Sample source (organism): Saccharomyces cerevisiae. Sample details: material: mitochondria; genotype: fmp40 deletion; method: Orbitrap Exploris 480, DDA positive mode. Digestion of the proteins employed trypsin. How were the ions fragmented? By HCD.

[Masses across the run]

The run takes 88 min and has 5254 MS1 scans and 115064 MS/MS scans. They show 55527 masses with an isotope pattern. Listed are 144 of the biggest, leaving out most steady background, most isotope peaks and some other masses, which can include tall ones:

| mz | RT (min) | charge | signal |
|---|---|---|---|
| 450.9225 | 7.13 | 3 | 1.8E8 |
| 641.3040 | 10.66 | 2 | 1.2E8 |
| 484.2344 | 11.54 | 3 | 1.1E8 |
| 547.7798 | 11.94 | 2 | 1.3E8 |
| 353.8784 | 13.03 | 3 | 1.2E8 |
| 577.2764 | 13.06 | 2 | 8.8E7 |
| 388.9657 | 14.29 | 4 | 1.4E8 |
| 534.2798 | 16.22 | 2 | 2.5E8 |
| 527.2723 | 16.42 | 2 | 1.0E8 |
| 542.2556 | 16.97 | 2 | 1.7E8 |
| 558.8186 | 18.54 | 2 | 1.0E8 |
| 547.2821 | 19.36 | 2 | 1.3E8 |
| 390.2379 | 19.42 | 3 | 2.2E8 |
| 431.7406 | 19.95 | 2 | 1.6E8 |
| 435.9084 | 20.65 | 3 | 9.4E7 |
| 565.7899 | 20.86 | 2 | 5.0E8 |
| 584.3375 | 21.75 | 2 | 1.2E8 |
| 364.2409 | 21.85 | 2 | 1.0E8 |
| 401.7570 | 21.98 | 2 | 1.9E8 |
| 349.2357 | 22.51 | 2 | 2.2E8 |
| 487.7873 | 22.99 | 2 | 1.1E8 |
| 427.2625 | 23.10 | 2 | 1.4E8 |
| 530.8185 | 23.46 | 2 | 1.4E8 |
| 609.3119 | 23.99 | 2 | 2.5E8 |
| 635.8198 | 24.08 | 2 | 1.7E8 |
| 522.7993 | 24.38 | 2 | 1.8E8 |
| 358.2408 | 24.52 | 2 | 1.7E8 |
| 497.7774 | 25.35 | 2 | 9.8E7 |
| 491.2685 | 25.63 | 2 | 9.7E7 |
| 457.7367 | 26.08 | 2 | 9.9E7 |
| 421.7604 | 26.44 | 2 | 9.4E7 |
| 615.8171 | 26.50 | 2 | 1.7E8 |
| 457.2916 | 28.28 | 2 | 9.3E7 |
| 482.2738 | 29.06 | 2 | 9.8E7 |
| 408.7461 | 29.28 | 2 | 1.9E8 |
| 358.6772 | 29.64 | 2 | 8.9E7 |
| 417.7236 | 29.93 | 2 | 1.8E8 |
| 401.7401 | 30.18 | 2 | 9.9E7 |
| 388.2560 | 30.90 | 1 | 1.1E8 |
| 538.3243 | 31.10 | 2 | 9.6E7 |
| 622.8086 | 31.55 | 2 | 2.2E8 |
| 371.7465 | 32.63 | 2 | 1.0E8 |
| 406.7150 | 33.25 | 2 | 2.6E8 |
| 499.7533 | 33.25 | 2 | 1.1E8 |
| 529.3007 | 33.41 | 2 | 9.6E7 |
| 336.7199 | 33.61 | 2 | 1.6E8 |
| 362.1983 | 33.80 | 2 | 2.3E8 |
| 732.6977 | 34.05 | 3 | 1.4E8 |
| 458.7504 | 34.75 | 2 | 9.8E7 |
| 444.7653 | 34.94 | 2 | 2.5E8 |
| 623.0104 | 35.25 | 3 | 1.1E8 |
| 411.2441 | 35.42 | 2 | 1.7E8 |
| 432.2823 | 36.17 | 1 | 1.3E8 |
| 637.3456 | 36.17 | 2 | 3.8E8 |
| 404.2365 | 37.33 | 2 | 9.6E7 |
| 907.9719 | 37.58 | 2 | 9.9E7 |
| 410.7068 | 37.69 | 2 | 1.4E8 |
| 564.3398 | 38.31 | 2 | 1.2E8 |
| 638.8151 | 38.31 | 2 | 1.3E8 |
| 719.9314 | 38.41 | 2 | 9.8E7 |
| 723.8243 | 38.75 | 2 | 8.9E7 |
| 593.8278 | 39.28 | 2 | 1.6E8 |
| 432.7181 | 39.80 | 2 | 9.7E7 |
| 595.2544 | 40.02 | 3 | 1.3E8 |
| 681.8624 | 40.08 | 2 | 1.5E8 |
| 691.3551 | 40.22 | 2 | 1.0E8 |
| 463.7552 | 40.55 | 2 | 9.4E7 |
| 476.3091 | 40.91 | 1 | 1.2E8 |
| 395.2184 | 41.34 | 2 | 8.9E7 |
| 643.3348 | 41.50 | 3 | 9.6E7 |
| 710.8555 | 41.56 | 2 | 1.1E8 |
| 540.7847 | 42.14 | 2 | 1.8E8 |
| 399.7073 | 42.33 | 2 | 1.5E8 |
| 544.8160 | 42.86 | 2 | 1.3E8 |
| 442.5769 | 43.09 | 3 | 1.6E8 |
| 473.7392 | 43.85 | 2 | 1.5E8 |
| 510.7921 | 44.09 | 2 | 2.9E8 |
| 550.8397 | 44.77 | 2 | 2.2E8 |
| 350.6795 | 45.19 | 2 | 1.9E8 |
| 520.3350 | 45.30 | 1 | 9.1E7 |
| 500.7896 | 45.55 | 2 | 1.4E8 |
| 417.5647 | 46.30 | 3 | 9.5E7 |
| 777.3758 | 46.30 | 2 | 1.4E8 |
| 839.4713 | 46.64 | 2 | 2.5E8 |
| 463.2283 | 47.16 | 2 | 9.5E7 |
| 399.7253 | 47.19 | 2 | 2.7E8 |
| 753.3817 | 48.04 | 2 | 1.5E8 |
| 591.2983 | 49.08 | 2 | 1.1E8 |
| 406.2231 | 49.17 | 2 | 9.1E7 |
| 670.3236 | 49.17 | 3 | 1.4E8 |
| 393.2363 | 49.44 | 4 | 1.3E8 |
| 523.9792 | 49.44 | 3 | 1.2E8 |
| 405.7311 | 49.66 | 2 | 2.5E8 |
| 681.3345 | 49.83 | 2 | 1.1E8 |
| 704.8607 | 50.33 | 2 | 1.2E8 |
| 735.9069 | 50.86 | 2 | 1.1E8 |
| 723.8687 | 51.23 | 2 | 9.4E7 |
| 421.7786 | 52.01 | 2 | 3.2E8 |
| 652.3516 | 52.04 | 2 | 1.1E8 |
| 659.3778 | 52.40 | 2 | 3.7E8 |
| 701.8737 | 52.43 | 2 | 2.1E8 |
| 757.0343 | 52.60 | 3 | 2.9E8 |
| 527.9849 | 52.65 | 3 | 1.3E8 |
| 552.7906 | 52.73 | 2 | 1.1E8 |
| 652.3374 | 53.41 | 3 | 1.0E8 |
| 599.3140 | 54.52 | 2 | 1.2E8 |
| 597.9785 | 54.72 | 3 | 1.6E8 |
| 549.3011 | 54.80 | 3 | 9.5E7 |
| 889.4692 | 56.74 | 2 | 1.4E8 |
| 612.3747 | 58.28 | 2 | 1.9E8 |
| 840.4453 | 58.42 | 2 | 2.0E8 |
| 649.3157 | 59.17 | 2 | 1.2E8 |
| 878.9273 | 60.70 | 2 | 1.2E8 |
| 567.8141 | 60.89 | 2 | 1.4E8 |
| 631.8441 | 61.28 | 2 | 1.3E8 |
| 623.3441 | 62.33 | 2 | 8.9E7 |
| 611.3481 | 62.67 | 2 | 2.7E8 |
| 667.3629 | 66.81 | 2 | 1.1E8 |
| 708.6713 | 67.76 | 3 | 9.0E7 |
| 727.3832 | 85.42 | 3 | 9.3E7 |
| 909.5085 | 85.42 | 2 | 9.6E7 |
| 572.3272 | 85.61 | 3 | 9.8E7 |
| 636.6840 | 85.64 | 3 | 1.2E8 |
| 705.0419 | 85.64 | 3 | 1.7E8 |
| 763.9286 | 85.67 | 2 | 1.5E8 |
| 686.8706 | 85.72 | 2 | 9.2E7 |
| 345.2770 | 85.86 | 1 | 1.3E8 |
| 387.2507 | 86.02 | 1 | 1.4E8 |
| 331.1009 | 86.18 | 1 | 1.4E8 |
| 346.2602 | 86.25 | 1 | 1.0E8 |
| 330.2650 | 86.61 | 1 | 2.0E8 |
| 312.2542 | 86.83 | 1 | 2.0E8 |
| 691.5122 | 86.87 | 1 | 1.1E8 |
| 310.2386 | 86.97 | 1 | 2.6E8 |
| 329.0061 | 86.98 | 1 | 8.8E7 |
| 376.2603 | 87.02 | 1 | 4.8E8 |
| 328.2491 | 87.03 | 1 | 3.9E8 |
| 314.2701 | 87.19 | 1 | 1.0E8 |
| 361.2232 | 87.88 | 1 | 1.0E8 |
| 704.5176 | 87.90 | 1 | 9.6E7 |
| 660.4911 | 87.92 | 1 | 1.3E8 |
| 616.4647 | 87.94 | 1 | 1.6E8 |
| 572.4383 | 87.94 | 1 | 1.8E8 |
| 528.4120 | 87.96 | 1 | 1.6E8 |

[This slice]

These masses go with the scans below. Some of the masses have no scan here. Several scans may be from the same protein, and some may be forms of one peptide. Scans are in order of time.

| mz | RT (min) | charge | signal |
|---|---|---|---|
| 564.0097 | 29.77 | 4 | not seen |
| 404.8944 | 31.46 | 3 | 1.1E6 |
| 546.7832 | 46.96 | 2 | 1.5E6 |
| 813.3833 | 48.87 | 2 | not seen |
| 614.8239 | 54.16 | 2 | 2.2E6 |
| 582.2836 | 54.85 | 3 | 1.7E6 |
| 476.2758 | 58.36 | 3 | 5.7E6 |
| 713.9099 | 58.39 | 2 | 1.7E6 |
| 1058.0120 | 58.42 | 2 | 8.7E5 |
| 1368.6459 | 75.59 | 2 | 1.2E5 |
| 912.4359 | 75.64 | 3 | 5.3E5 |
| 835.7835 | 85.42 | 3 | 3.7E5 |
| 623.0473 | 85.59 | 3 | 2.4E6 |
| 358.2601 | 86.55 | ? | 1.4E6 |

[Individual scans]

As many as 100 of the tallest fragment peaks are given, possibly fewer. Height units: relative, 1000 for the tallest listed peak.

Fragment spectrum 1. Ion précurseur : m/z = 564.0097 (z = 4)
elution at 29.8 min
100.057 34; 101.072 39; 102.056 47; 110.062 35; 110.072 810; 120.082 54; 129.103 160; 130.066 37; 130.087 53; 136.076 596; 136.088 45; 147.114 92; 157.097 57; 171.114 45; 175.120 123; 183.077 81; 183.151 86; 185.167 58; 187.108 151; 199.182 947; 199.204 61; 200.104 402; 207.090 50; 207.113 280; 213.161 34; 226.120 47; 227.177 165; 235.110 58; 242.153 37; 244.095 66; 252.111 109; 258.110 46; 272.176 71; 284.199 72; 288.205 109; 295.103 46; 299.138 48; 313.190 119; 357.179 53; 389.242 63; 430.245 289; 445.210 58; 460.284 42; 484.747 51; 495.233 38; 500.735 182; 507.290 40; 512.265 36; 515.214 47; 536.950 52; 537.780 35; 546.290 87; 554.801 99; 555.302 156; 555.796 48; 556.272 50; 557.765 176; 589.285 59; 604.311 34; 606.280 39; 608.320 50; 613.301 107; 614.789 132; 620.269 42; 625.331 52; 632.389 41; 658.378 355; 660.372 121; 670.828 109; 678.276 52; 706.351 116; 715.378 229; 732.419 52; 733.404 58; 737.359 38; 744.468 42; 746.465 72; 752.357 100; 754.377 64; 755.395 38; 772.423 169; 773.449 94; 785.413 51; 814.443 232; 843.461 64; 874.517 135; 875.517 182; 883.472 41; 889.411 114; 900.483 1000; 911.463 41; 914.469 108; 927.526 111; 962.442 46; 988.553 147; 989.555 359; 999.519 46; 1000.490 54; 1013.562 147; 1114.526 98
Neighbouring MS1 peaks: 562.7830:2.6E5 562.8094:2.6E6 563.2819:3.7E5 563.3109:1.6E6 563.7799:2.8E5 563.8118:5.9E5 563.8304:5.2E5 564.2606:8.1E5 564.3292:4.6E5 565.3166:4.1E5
Call: AYPSNSEYINPQHYYHNR (highly likely, 90%)
From: [Pyruvate dehydrogenase (acetyl-transferring)] kinase 2, mitochondrial (PKP2, P53170)
Fragment ions:
- imm Q, 101.072
- imm E, 102.056
- imm H, 110.072
- imm Y, 136.076
- y1, 175.120
- a2, 207.113
- b2, 235.110
- int PSN, 299.138
- y6++, 445.210
- int PSNSE, 515.214
- y8++, 557.765
- y4, 589.285
- y9-NH3++, 606.280
- y9++, 614.789
- b6, 620.269
- int PSNSEY, 678.276
- y5, 752.357
- y6, 889.411
- y8, 1114.526

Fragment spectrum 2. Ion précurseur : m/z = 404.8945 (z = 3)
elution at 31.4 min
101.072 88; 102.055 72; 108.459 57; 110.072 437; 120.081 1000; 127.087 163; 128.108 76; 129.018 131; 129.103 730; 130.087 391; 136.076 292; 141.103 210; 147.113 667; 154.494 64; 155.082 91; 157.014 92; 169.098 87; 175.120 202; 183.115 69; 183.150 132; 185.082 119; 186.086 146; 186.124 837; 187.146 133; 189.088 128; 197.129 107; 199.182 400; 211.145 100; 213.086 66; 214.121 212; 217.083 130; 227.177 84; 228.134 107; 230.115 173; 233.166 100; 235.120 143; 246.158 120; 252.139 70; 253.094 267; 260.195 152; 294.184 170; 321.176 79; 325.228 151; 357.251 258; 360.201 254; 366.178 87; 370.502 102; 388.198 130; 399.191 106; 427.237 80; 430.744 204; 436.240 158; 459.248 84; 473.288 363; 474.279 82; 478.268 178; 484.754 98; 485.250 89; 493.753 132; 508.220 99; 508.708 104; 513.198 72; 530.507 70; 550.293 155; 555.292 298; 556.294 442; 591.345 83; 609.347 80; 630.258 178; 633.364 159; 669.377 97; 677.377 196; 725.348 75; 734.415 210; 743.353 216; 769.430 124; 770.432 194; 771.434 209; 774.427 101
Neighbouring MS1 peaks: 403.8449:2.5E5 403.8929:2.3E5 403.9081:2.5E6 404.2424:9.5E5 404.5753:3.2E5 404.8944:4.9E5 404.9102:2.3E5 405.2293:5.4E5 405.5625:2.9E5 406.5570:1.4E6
Call: IIDHTFEPLK (almost certain, 99%)
From: Required for respiratory growth protein 7, mitochondrial (RRG7, Q08774)
Fragment ions:
- imm E, 102.055
- imm H, 110.072
- imm F, 120.081
- y1-H2O, 129.103
- y1-NH3, 130.087
- y1, 147.113
- a2, 199.182
- b2, 227.177
- y2, 260.195
- y3, 357.251
- int IDH, 366.178
- y7-H2O++, 427.237
- y7++, 436.240
- y8++, 493.753
- y9++, 550.293
- y5, 633.364
- y6, 734.415
Probably mixed in: TKLPPGFINAR (3+, m/z 405.24): y1 175.120, y2 246.158, y3 360.201, y4 473.288, y6 677.377, y7 774.427

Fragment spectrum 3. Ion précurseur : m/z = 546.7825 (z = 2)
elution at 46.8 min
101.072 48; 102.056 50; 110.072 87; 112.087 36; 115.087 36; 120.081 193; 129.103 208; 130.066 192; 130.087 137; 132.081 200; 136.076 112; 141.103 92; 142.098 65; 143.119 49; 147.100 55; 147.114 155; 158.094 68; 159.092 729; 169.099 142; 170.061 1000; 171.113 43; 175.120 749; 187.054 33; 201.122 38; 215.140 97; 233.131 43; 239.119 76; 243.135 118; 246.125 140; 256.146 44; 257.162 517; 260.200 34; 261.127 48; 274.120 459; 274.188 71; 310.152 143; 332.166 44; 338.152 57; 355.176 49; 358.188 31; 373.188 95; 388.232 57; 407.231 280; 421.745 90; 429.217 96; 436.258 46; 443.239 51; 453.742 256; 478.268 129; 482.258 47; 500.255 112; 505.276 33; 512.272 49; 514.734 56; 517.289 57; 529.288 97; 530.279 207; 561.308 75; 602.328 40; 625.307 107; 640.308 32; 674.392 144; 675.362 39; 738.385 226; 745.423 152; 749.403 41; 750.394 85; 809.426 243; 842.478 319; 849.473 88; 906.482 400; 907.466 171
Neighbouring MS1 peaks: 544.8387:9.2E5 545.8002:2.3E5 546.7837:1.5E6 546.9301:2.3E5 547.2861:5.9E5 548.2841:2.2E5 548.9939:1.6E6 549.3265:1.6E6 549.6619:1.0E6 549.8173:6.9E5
Call: WPAIM(+15.99)APYK (almost certain, 99%)
From: Probable proline--tRNA ligase, mitochondrial (AIM10, P39965)
Fragment ions:
- y1-H2O, 129.103
- y1-NH3, 130.087
- imm Y, 136.076
- y1, 147.114
- imm W, 159.092
- a2, 256.146
- int AIM(+15.99), 332.166
- b3, 355.176
- y3, 407.231
- y8-CH4SO++, 421.745
- int PAIM(+15.99), 429.217
- y8++, 453.742
- y4, 478.268
- int PAIM(+15.99)A, 500.255
- y5-CH4SO, 561.308
- y5, 625.307
- y6-CH4SO, 674.392
- y6, 738.385
- y7-CH4SO, 745.423
- y7, 809.426
- y8-CH4SO, 842.478
- y8, 906.482

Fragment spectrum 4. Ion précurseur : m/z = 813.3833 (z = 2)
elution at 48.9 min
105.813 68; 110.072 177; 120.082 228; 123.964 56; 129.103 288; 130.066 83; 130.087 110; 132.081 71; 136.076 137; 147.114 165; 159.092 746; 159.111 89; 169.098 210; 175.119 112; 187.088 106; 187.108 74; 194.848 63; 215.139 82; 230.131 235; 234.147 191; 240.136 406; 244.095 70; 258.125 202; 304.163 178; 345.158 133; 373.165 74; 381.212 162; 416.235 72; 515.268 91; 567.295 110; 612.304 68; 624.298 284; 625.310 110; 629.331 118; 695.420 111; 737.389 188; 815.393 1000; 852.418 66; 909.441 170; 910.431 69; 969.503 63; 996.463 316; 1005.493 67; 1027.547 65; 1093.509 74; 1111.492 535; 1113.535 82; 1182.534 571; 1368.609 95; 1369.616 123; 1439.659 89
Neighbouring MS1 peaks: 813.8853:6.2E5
Call: VSAWADSGDIGGEFSK (almost certain, 99%)
From: Probable proline--tRNA ligase, mitochondrial (AIM10, P39965)
Fragment ions:
- imm F, 120.082
- y1-H2O, 129.103
- y1-NH3, 130.087
- y1, 147.114
- imm W, 159.092
- a2, 159.111
- b2-H2O, 169.098
- b2, 187.108
- int AW-CO, 230.131
- y2, 234.147
- b3-H2O, 240.136
- int GGE, 244.095
- int AW, 258.125
- int SAW, 345.158
- y3, 381.212
- b5, 515.268
- y6, 624.298
- y7, 737.389
- y8, 852.418
- y9, 909.441
- y10, 996.463
- y11, 1111.492
- y12, 1182.534
- y13, 1368.609
- y13 13C, 1369.616
- y14, 1439.659

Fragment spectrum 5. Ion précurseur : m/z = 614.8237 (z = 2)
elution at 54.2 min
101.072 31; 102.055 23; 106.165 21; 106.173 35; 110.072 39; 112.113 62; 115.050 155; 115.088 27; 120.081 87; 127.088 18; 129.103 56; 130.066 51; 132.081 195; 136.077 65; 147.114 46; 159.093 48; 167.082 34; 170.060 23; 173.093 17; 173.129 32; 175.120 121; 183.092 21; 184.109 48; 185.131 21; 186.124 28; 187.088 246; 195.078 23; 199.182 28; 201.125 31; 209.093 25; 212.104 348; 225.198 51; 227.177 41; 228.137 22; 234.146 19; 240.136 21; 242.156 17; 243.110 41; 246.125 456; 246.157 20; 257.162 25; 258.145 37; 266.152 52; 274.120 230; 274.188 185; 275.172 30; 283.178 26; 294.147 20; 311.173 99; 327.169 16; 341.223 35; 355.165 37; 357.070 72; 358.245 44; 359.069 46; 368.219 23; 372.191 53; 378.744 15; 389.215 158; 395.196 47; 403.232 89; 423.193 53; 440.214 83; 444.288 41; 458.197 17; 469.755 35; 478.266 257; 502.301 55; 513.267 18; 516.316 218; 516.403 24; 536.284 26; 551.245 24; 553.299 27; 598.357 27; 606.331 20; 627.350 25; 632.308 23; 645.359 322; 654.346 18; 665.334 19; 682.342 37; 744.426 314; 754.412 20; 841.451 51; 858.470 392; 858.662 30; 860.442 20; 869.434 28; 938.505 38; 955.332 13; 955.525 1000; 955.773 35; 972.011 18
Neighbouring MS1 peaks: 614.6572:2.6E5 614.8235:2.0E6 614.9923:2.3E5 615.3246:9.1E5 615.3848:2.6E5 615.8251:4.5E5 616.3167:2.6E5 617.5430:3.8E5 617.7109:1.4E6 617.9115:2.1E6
Call: SWPNVEIEVR (almost certain, 99%)
From: Probable proline--tRNA ligase, mitochondrial (AIM10, P39965)
Fragment ions:
- imm E, 102.055
- imm W, 159.093
- y1, 175.120
- int PN-CO, 184.109
- int PN, 212.104
- a2, 246.125
- y2-NH3, 257.162
- b2, 274.120
- y2, 274.188
- int PNV, 311.173
- y3, 403.232
- int PNVE, 440.214
- y8-NH3++, 469.755
- y8++, 478.266
- y4, 516.316
- int PNVEI, 553.299
- y5-H2O, 627.350
- y5, 645.359
- int PNVEIE, 682.342
- y6, 744.426
- y7-NH3, 841.451
- y7, 858.470
- y8-NH3, 938.505
- y8, 955.525

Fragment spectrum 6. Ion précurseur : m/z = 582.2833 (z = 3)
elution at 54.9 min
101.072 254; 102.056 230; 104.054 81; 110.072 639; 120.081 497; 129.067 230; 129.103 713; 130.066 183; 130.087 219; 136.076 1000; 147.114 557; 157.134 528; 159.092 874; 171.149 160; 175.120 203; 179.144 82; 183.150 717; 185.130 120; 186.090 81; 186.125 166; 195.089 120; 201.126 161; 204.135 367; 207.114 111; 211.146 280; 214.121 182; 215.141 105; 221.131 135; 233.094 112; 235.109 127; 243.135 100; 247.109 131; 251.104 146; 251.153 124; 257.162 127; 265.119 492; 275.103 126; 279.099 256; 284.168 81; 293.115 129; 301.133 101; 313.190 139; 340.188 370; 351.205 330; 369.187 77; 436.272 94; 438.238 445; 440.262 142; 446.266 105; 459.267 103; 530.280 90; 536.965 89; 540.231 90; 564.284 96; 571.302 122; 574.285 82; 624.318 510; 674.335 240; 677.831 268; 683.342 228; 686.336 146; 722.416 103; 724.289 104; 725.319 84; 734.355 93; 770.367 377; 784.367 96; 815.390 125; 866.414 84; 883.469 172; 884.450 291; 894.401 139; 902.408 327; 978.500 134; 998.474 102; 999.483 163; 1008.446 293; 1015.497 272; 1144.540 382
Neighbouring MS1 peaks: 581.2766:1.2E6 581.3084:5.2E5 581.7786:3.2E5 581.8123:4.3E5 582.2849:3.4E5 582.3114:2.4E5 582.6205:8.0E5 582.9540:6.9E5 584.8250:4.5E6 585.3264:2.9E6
Call: AGGVLHDDENLWSFGK (almost certain, 99%)
From: [Pyruvate dehydrogenase (acetyl-transferring)] kinase 2, mitochondrial (PKP2, P53170)
Fragment ions:
- a2, 101.072
- imm E, 102.056
- imm H, 110.072
- imm F, 120.081
- b2, 129.067
- y1-H2O, 129.103
- y1-NH3, 130.087
- y1, 147.114
- imm W, 159.092
- b3, 186.090
- y2-H2O, 186.125
- y2, 204.135
- int GGV, 214.121
- y3, 351.205
- y4, 438.238
- y5, 624.318
- b9, 894.401
- b10, 1008.446
Probably mixed in: EYVPIEISEDMVGHK (3+, m/z 582.62): b2 293.115, y4 440.262, y5 571.302, y6 686.336, y8 902.408, y9 1015.497, y10 1144.540

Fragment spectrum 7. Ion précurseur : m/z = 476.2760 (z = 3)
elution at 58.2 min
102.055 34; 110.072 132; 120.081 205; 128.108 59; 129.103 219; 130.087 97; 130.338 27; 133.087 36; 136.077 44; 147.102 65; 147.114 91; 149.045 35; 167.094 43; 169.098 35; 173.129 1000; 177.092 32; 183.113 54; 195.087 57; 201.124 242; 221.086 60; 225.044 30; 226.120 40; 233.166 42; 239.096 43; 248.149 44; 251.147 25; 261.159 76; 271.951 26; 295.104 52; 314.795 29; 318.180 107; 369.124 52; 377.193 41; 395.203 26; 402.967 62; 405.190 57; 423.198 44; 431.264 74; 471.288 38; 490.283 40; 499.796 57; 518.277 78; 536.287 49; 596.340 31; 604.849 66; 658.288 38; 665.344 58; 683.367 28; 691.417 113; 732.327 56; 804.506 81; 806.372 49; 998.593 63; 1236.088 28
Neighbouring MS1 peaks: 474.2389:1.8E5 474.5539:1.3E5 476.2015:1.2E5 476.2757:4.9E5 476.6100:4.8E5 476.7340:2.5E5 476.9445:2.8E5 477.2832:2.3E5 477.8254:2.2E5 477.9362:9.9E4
Call: SIEVGHIFLLGNK (almost certain, 99%)
From: Probable proline--tRNA ligase, mitochondrial (AIM10, P39965)
Fragment ions:
- imm E, 102.055
- imm H, 110.072
- imm F, 120.081
- y1-H2O, 129.103
- y1-NH3, 130.087
- y1, 147.114
- int GH-CO, 167.094
- a2, 173.129
- b2-H2O, 183.113
- int GH, 195.087
- b2, 201.124
- y2, 261.159
- y3, 318.180
- y4, 431.264
- y8++, 471.288
- y9++, 499.796
- y11-H2O++, 604.849
- y6, 691.417
- y7, 804.506
- y9, 998.593

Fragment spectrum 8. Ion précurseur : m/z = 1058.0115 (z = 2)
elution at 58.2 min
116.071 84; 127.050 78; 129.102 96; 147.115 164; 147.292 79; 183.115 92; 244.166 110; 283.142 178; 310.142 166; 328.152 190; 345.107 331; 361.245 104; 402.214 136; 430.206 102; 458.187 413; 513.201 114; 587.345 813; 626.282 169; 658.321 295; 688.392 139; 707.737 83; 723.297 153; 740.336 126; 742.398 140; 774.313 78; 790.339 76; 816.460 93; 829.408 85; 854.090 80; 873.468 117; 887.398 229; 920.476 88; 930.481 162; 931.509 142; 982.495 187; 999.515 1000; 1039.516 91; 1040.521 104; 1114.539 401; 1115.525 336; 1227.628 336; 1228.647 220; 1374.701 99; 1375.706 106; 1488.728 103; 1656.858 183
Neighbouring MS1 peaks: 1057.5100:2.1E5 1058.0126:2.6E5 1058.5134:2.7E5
Call: none found

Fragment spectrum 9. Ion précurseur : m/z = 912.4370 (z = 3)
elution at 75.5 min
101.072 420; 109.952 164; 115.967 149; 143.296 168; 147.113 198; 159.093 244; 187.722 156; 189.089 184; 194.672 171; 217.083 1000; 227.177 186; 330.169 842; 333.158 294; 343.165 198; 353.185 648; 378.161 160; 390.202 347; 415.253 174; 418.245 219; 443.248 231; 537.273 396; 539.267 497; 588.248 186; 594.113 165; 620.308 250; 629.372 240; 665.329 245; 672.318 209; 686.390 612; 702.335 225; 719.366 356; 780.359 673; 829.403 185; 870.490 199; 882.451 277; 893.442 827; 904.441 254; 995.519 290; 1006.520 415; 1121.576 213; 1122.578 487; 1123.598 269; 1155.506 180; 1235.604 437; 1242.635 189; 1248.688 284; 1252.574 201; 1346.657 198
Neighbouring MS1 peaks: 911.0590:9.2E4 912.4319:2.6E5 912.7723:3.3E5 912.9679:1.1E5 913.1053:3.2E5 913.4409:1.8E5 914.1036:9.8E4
Call: SELLNDPTM(+15.99)QNLQNDILDQFNEK (almost certain, 99%)
From: Probable proline--tRNA ligase, mitochondrial (AIM10, P39965)
Fragment ions:
- imm Q, 101.072
- y1, 147.113
- a2, 189.089
- b2, 217.083
- b3, 330.169
- int LND, 343.165
- y3, 390.202
- b4, 443.248
- y4, 537.273
- int PTM(+15.99)QN, 588.248
- y5, 665.329
- b6, 672.318
- y6, 780.359
- y7, 893.442
- y8, 1006.520
- y9, 1121.576
- y10, 1235.604
- y11-NH3, 1346.657

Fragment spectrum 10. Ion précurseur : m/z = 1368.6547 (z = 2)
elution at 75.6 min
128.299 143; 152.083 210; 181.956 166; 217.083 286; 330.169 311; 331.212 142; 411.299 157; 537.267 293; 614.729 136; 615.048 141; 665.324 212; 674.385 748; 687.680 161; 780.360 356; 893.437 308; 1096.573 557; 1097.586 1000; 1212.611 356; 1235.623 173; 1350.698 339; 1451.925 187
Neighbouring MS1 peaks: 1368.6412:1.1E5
Call: SELLNDPTM(+15.99)QNLQNDILDQFNEK as its M+1 isotope (highly likely, 85%)
From: Probable proline--tRNA ligase, mitochondrial (AIM10, P39965)
Fragment ions:
- b2, 217.083
- b3, 330.169
- y4, 537.267
- y5, 665.324
- y6, 780.360
- y7, 893.437

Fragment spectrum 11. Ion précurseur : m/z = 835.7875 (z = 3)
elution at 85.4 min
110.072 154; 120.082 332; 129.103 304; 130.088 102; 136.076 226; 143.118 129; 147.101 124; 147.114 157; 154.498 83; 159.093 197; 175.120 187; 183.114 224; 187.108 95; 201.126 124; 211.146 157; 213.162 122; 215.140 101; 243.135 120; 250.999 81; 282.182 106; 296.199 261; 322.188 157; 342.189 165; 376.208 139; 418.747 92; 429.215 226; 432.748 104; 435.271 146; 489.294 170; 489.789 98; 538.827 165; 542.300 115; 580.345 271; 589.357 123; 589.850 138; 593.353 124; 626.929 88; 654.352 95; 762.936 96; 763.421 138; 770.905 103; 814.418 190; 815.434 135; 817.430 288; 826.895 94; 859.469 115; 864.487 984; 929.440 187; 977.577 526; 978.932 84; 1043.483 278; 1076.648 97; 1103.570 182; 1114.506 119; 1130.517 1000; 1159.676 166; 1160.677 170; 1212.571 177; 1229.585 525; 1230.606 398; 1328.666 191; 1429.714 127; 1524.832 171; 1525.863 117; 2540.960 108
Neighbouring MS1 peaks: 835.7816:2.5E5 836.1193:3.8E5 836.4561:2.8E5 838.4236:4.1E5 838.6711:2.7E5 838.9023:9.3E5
Call: GLEKPEPIIVTVVSNDESYLFR (almost certain, 99%)
From: [Pyruvate dehydrogenase (acetyl-transferring)] kinase 2, mitochondrial (PKP2, P53170)
Fragment ions:
- imm F, 120.082
- imm Y, 136.076
- a2, 143.118
- y1, 175.120
- int VT-H2O, 183.114
- int VS, 187.108
- int VT, 201.126
- int PI, 211.146
- int IV, 213.162
- int LE-CO, 215.140
- int LE, 243.135
- y2, 322.188
- b7++, 376.208
- b8++, 432.748
- y3, 435.271
- b9++, 489.294
- b10++, 538.827
- b11-H2O++, 580.345
- b11++, 589.357
- b6, 654.352
- y6, 814.418
- b8, 864.487
- y7, 929.440
- b9, 977.577
- y8, 1043.483
- b10, 1076.648
- y9, 1130.517
- b11-H2O, 1159.676
- b11-NH3, 1160.677
- y10-NH3, 1212.571
- y10, 1229.585
- y11, 1328.666
- y12, 1429.714

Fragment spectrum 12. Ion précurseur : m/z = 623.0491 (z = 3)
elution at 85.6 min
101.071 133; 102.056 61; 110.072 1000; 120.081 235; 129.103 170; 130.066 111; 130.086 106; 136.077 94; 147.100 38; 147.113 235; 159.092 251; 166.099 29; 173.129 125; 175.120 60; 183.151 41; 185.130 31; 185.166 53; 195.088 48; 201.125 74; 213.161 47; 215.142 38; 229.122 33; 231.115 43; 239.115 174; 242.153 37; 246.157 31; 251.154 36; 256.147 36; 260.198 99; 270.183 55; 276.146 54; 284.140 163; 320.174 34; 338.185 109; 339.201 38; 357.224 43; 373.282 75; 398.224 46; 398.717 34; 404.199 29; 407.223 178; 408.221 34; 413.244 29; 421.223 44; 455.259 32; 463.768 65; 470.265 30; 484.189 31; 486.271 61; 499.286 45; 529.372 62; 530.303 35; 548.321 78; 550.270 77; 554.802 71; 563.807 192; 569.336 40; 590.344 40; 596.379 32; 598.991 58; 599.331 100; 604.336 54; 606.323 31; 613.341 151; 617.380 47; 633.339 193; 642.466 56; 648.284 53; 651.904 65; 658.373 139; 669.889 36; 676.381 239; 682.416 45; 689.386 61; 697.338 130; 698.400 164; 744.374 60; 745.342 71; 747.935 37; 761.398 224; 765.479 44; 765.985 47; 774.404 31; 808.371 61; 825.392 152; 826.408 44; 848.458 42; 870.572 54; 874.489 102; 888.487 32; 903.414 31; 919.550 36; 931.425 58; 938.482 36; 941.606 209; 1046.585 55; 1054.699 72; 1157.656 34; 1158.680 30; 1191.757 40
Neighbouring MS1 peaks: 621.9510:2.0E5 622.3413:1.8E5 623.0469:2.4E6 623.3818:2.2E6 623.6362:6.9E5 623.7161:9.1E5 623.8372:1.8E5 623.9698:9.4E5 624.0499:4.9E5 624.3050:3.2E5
Call: HTVPIQHLAEVIGVLLK (almost certain, 99%)
From: Probable proline--tRNA ligase, mitochondrial (AIM10, P39965)
Fragment ions:
- imm Q, 101.071
- imm E, 102.056
- imm H, 110.072
- y1-H2O, 129.103
- y1-NH3, 130.086
- y1, 147.113
- int TV-CO, 173.129
- int LA, 185.130
- int VI-CO, 185.166
- int TV, 201.125
- int VI, 213.161
- b2, 239.115
- int IQ, 242.153
- int HL, 251.154
- y2, 260.198
- int VIG, 270.183
- b3-H2O, 320.174
- b3, 338.185
- y3, 373.282
- b7-H2O++, 398.224
- b7-NH3++, 398.717
- b7++, 407.223
- int LAEV, 413.244
- b8-NH3++, 455.259
- b8++, 463.768
- b9++, 499.286
- y5, 529.372
- b5, 548.321
- b10-H2O++, 554.802
- b10++, 563.807
- y11++, 596.379
- b11-H2O++, 604.336
- b11++, 613.341
- p-NH3+++, 617.380
- y6, 642.466
- y12-NH3++, 651.904
- b6-H2O, 658.373
- b12++, 669.889
- b6, 676.381
- b13-H2O++, 689.386
- b13++, 698.400
- b14++, 747.935
- y14++, 765.479
- y14++ 13C, 765.985
- y8, 870.572
- y9, 941.606
- y10, 1054.699
- y11, 1191.757

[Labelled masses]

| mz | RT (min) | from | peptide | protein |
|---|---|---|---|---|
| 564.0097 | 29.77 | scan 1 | AYPSNSEYINPQHYYHNR | PKP2 |
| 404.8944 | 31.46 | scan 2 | IIDHTFEPLK | RRG7 |
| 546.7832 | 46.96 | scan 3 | WPAIM(+15.99)APYK | AIM10 |
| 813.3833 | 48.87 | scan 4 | VSAWADSGDIGGEFSK | AIM10 |
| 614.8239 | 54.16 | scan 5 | SWPNVEIEVR | AIM10 |
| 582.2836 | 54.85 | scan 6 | AGGVLHDDENLWSFGK | PKP2 |
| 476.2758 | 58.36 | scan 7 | SIEVGHIFLLGNK | AIM10 |
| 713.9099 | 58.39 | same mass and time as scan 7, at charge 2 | SIEVGHIFLLGNK | AIM10 |
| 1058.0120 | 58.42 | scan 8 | unknown | - |
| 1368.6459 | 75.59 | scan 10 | SELLNDPTM(+15.99)QNLQNDILDQFNEK as its M+1 isotope | AIM10 |
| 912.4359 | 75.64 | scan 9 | SELLNDPTM(+15.99)QNLQNDILDQFNEK | AIM10 |
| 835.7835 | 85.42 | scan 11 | GLEKPEPIIVTVVSNDESYLFR | PKP2 |
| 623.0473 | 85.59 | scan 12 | HTVPIQHLAEVIGVLLK | AIM10 |
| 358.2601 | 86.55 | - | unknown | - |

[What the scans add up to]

- Scans 1, 6 and 11: 3 peptides of [Pyruvate dehydrogenase (acetyl-transferring)] kinase 2, mitochondrial (PKP2, P53170). These scans cover residues 48-65, 317-338 and 343-358 of its 491 residues.
- Scans 3, 4, 5, 7, 9, 10 and 12: 6 peptides of Probable proline--tRNA ligase, mitochondrial (AIM10, P39965). These scans cover residues 199-214, 378-390, 438-446, 467-489, 514-523 and 558-574 of its 576 residues.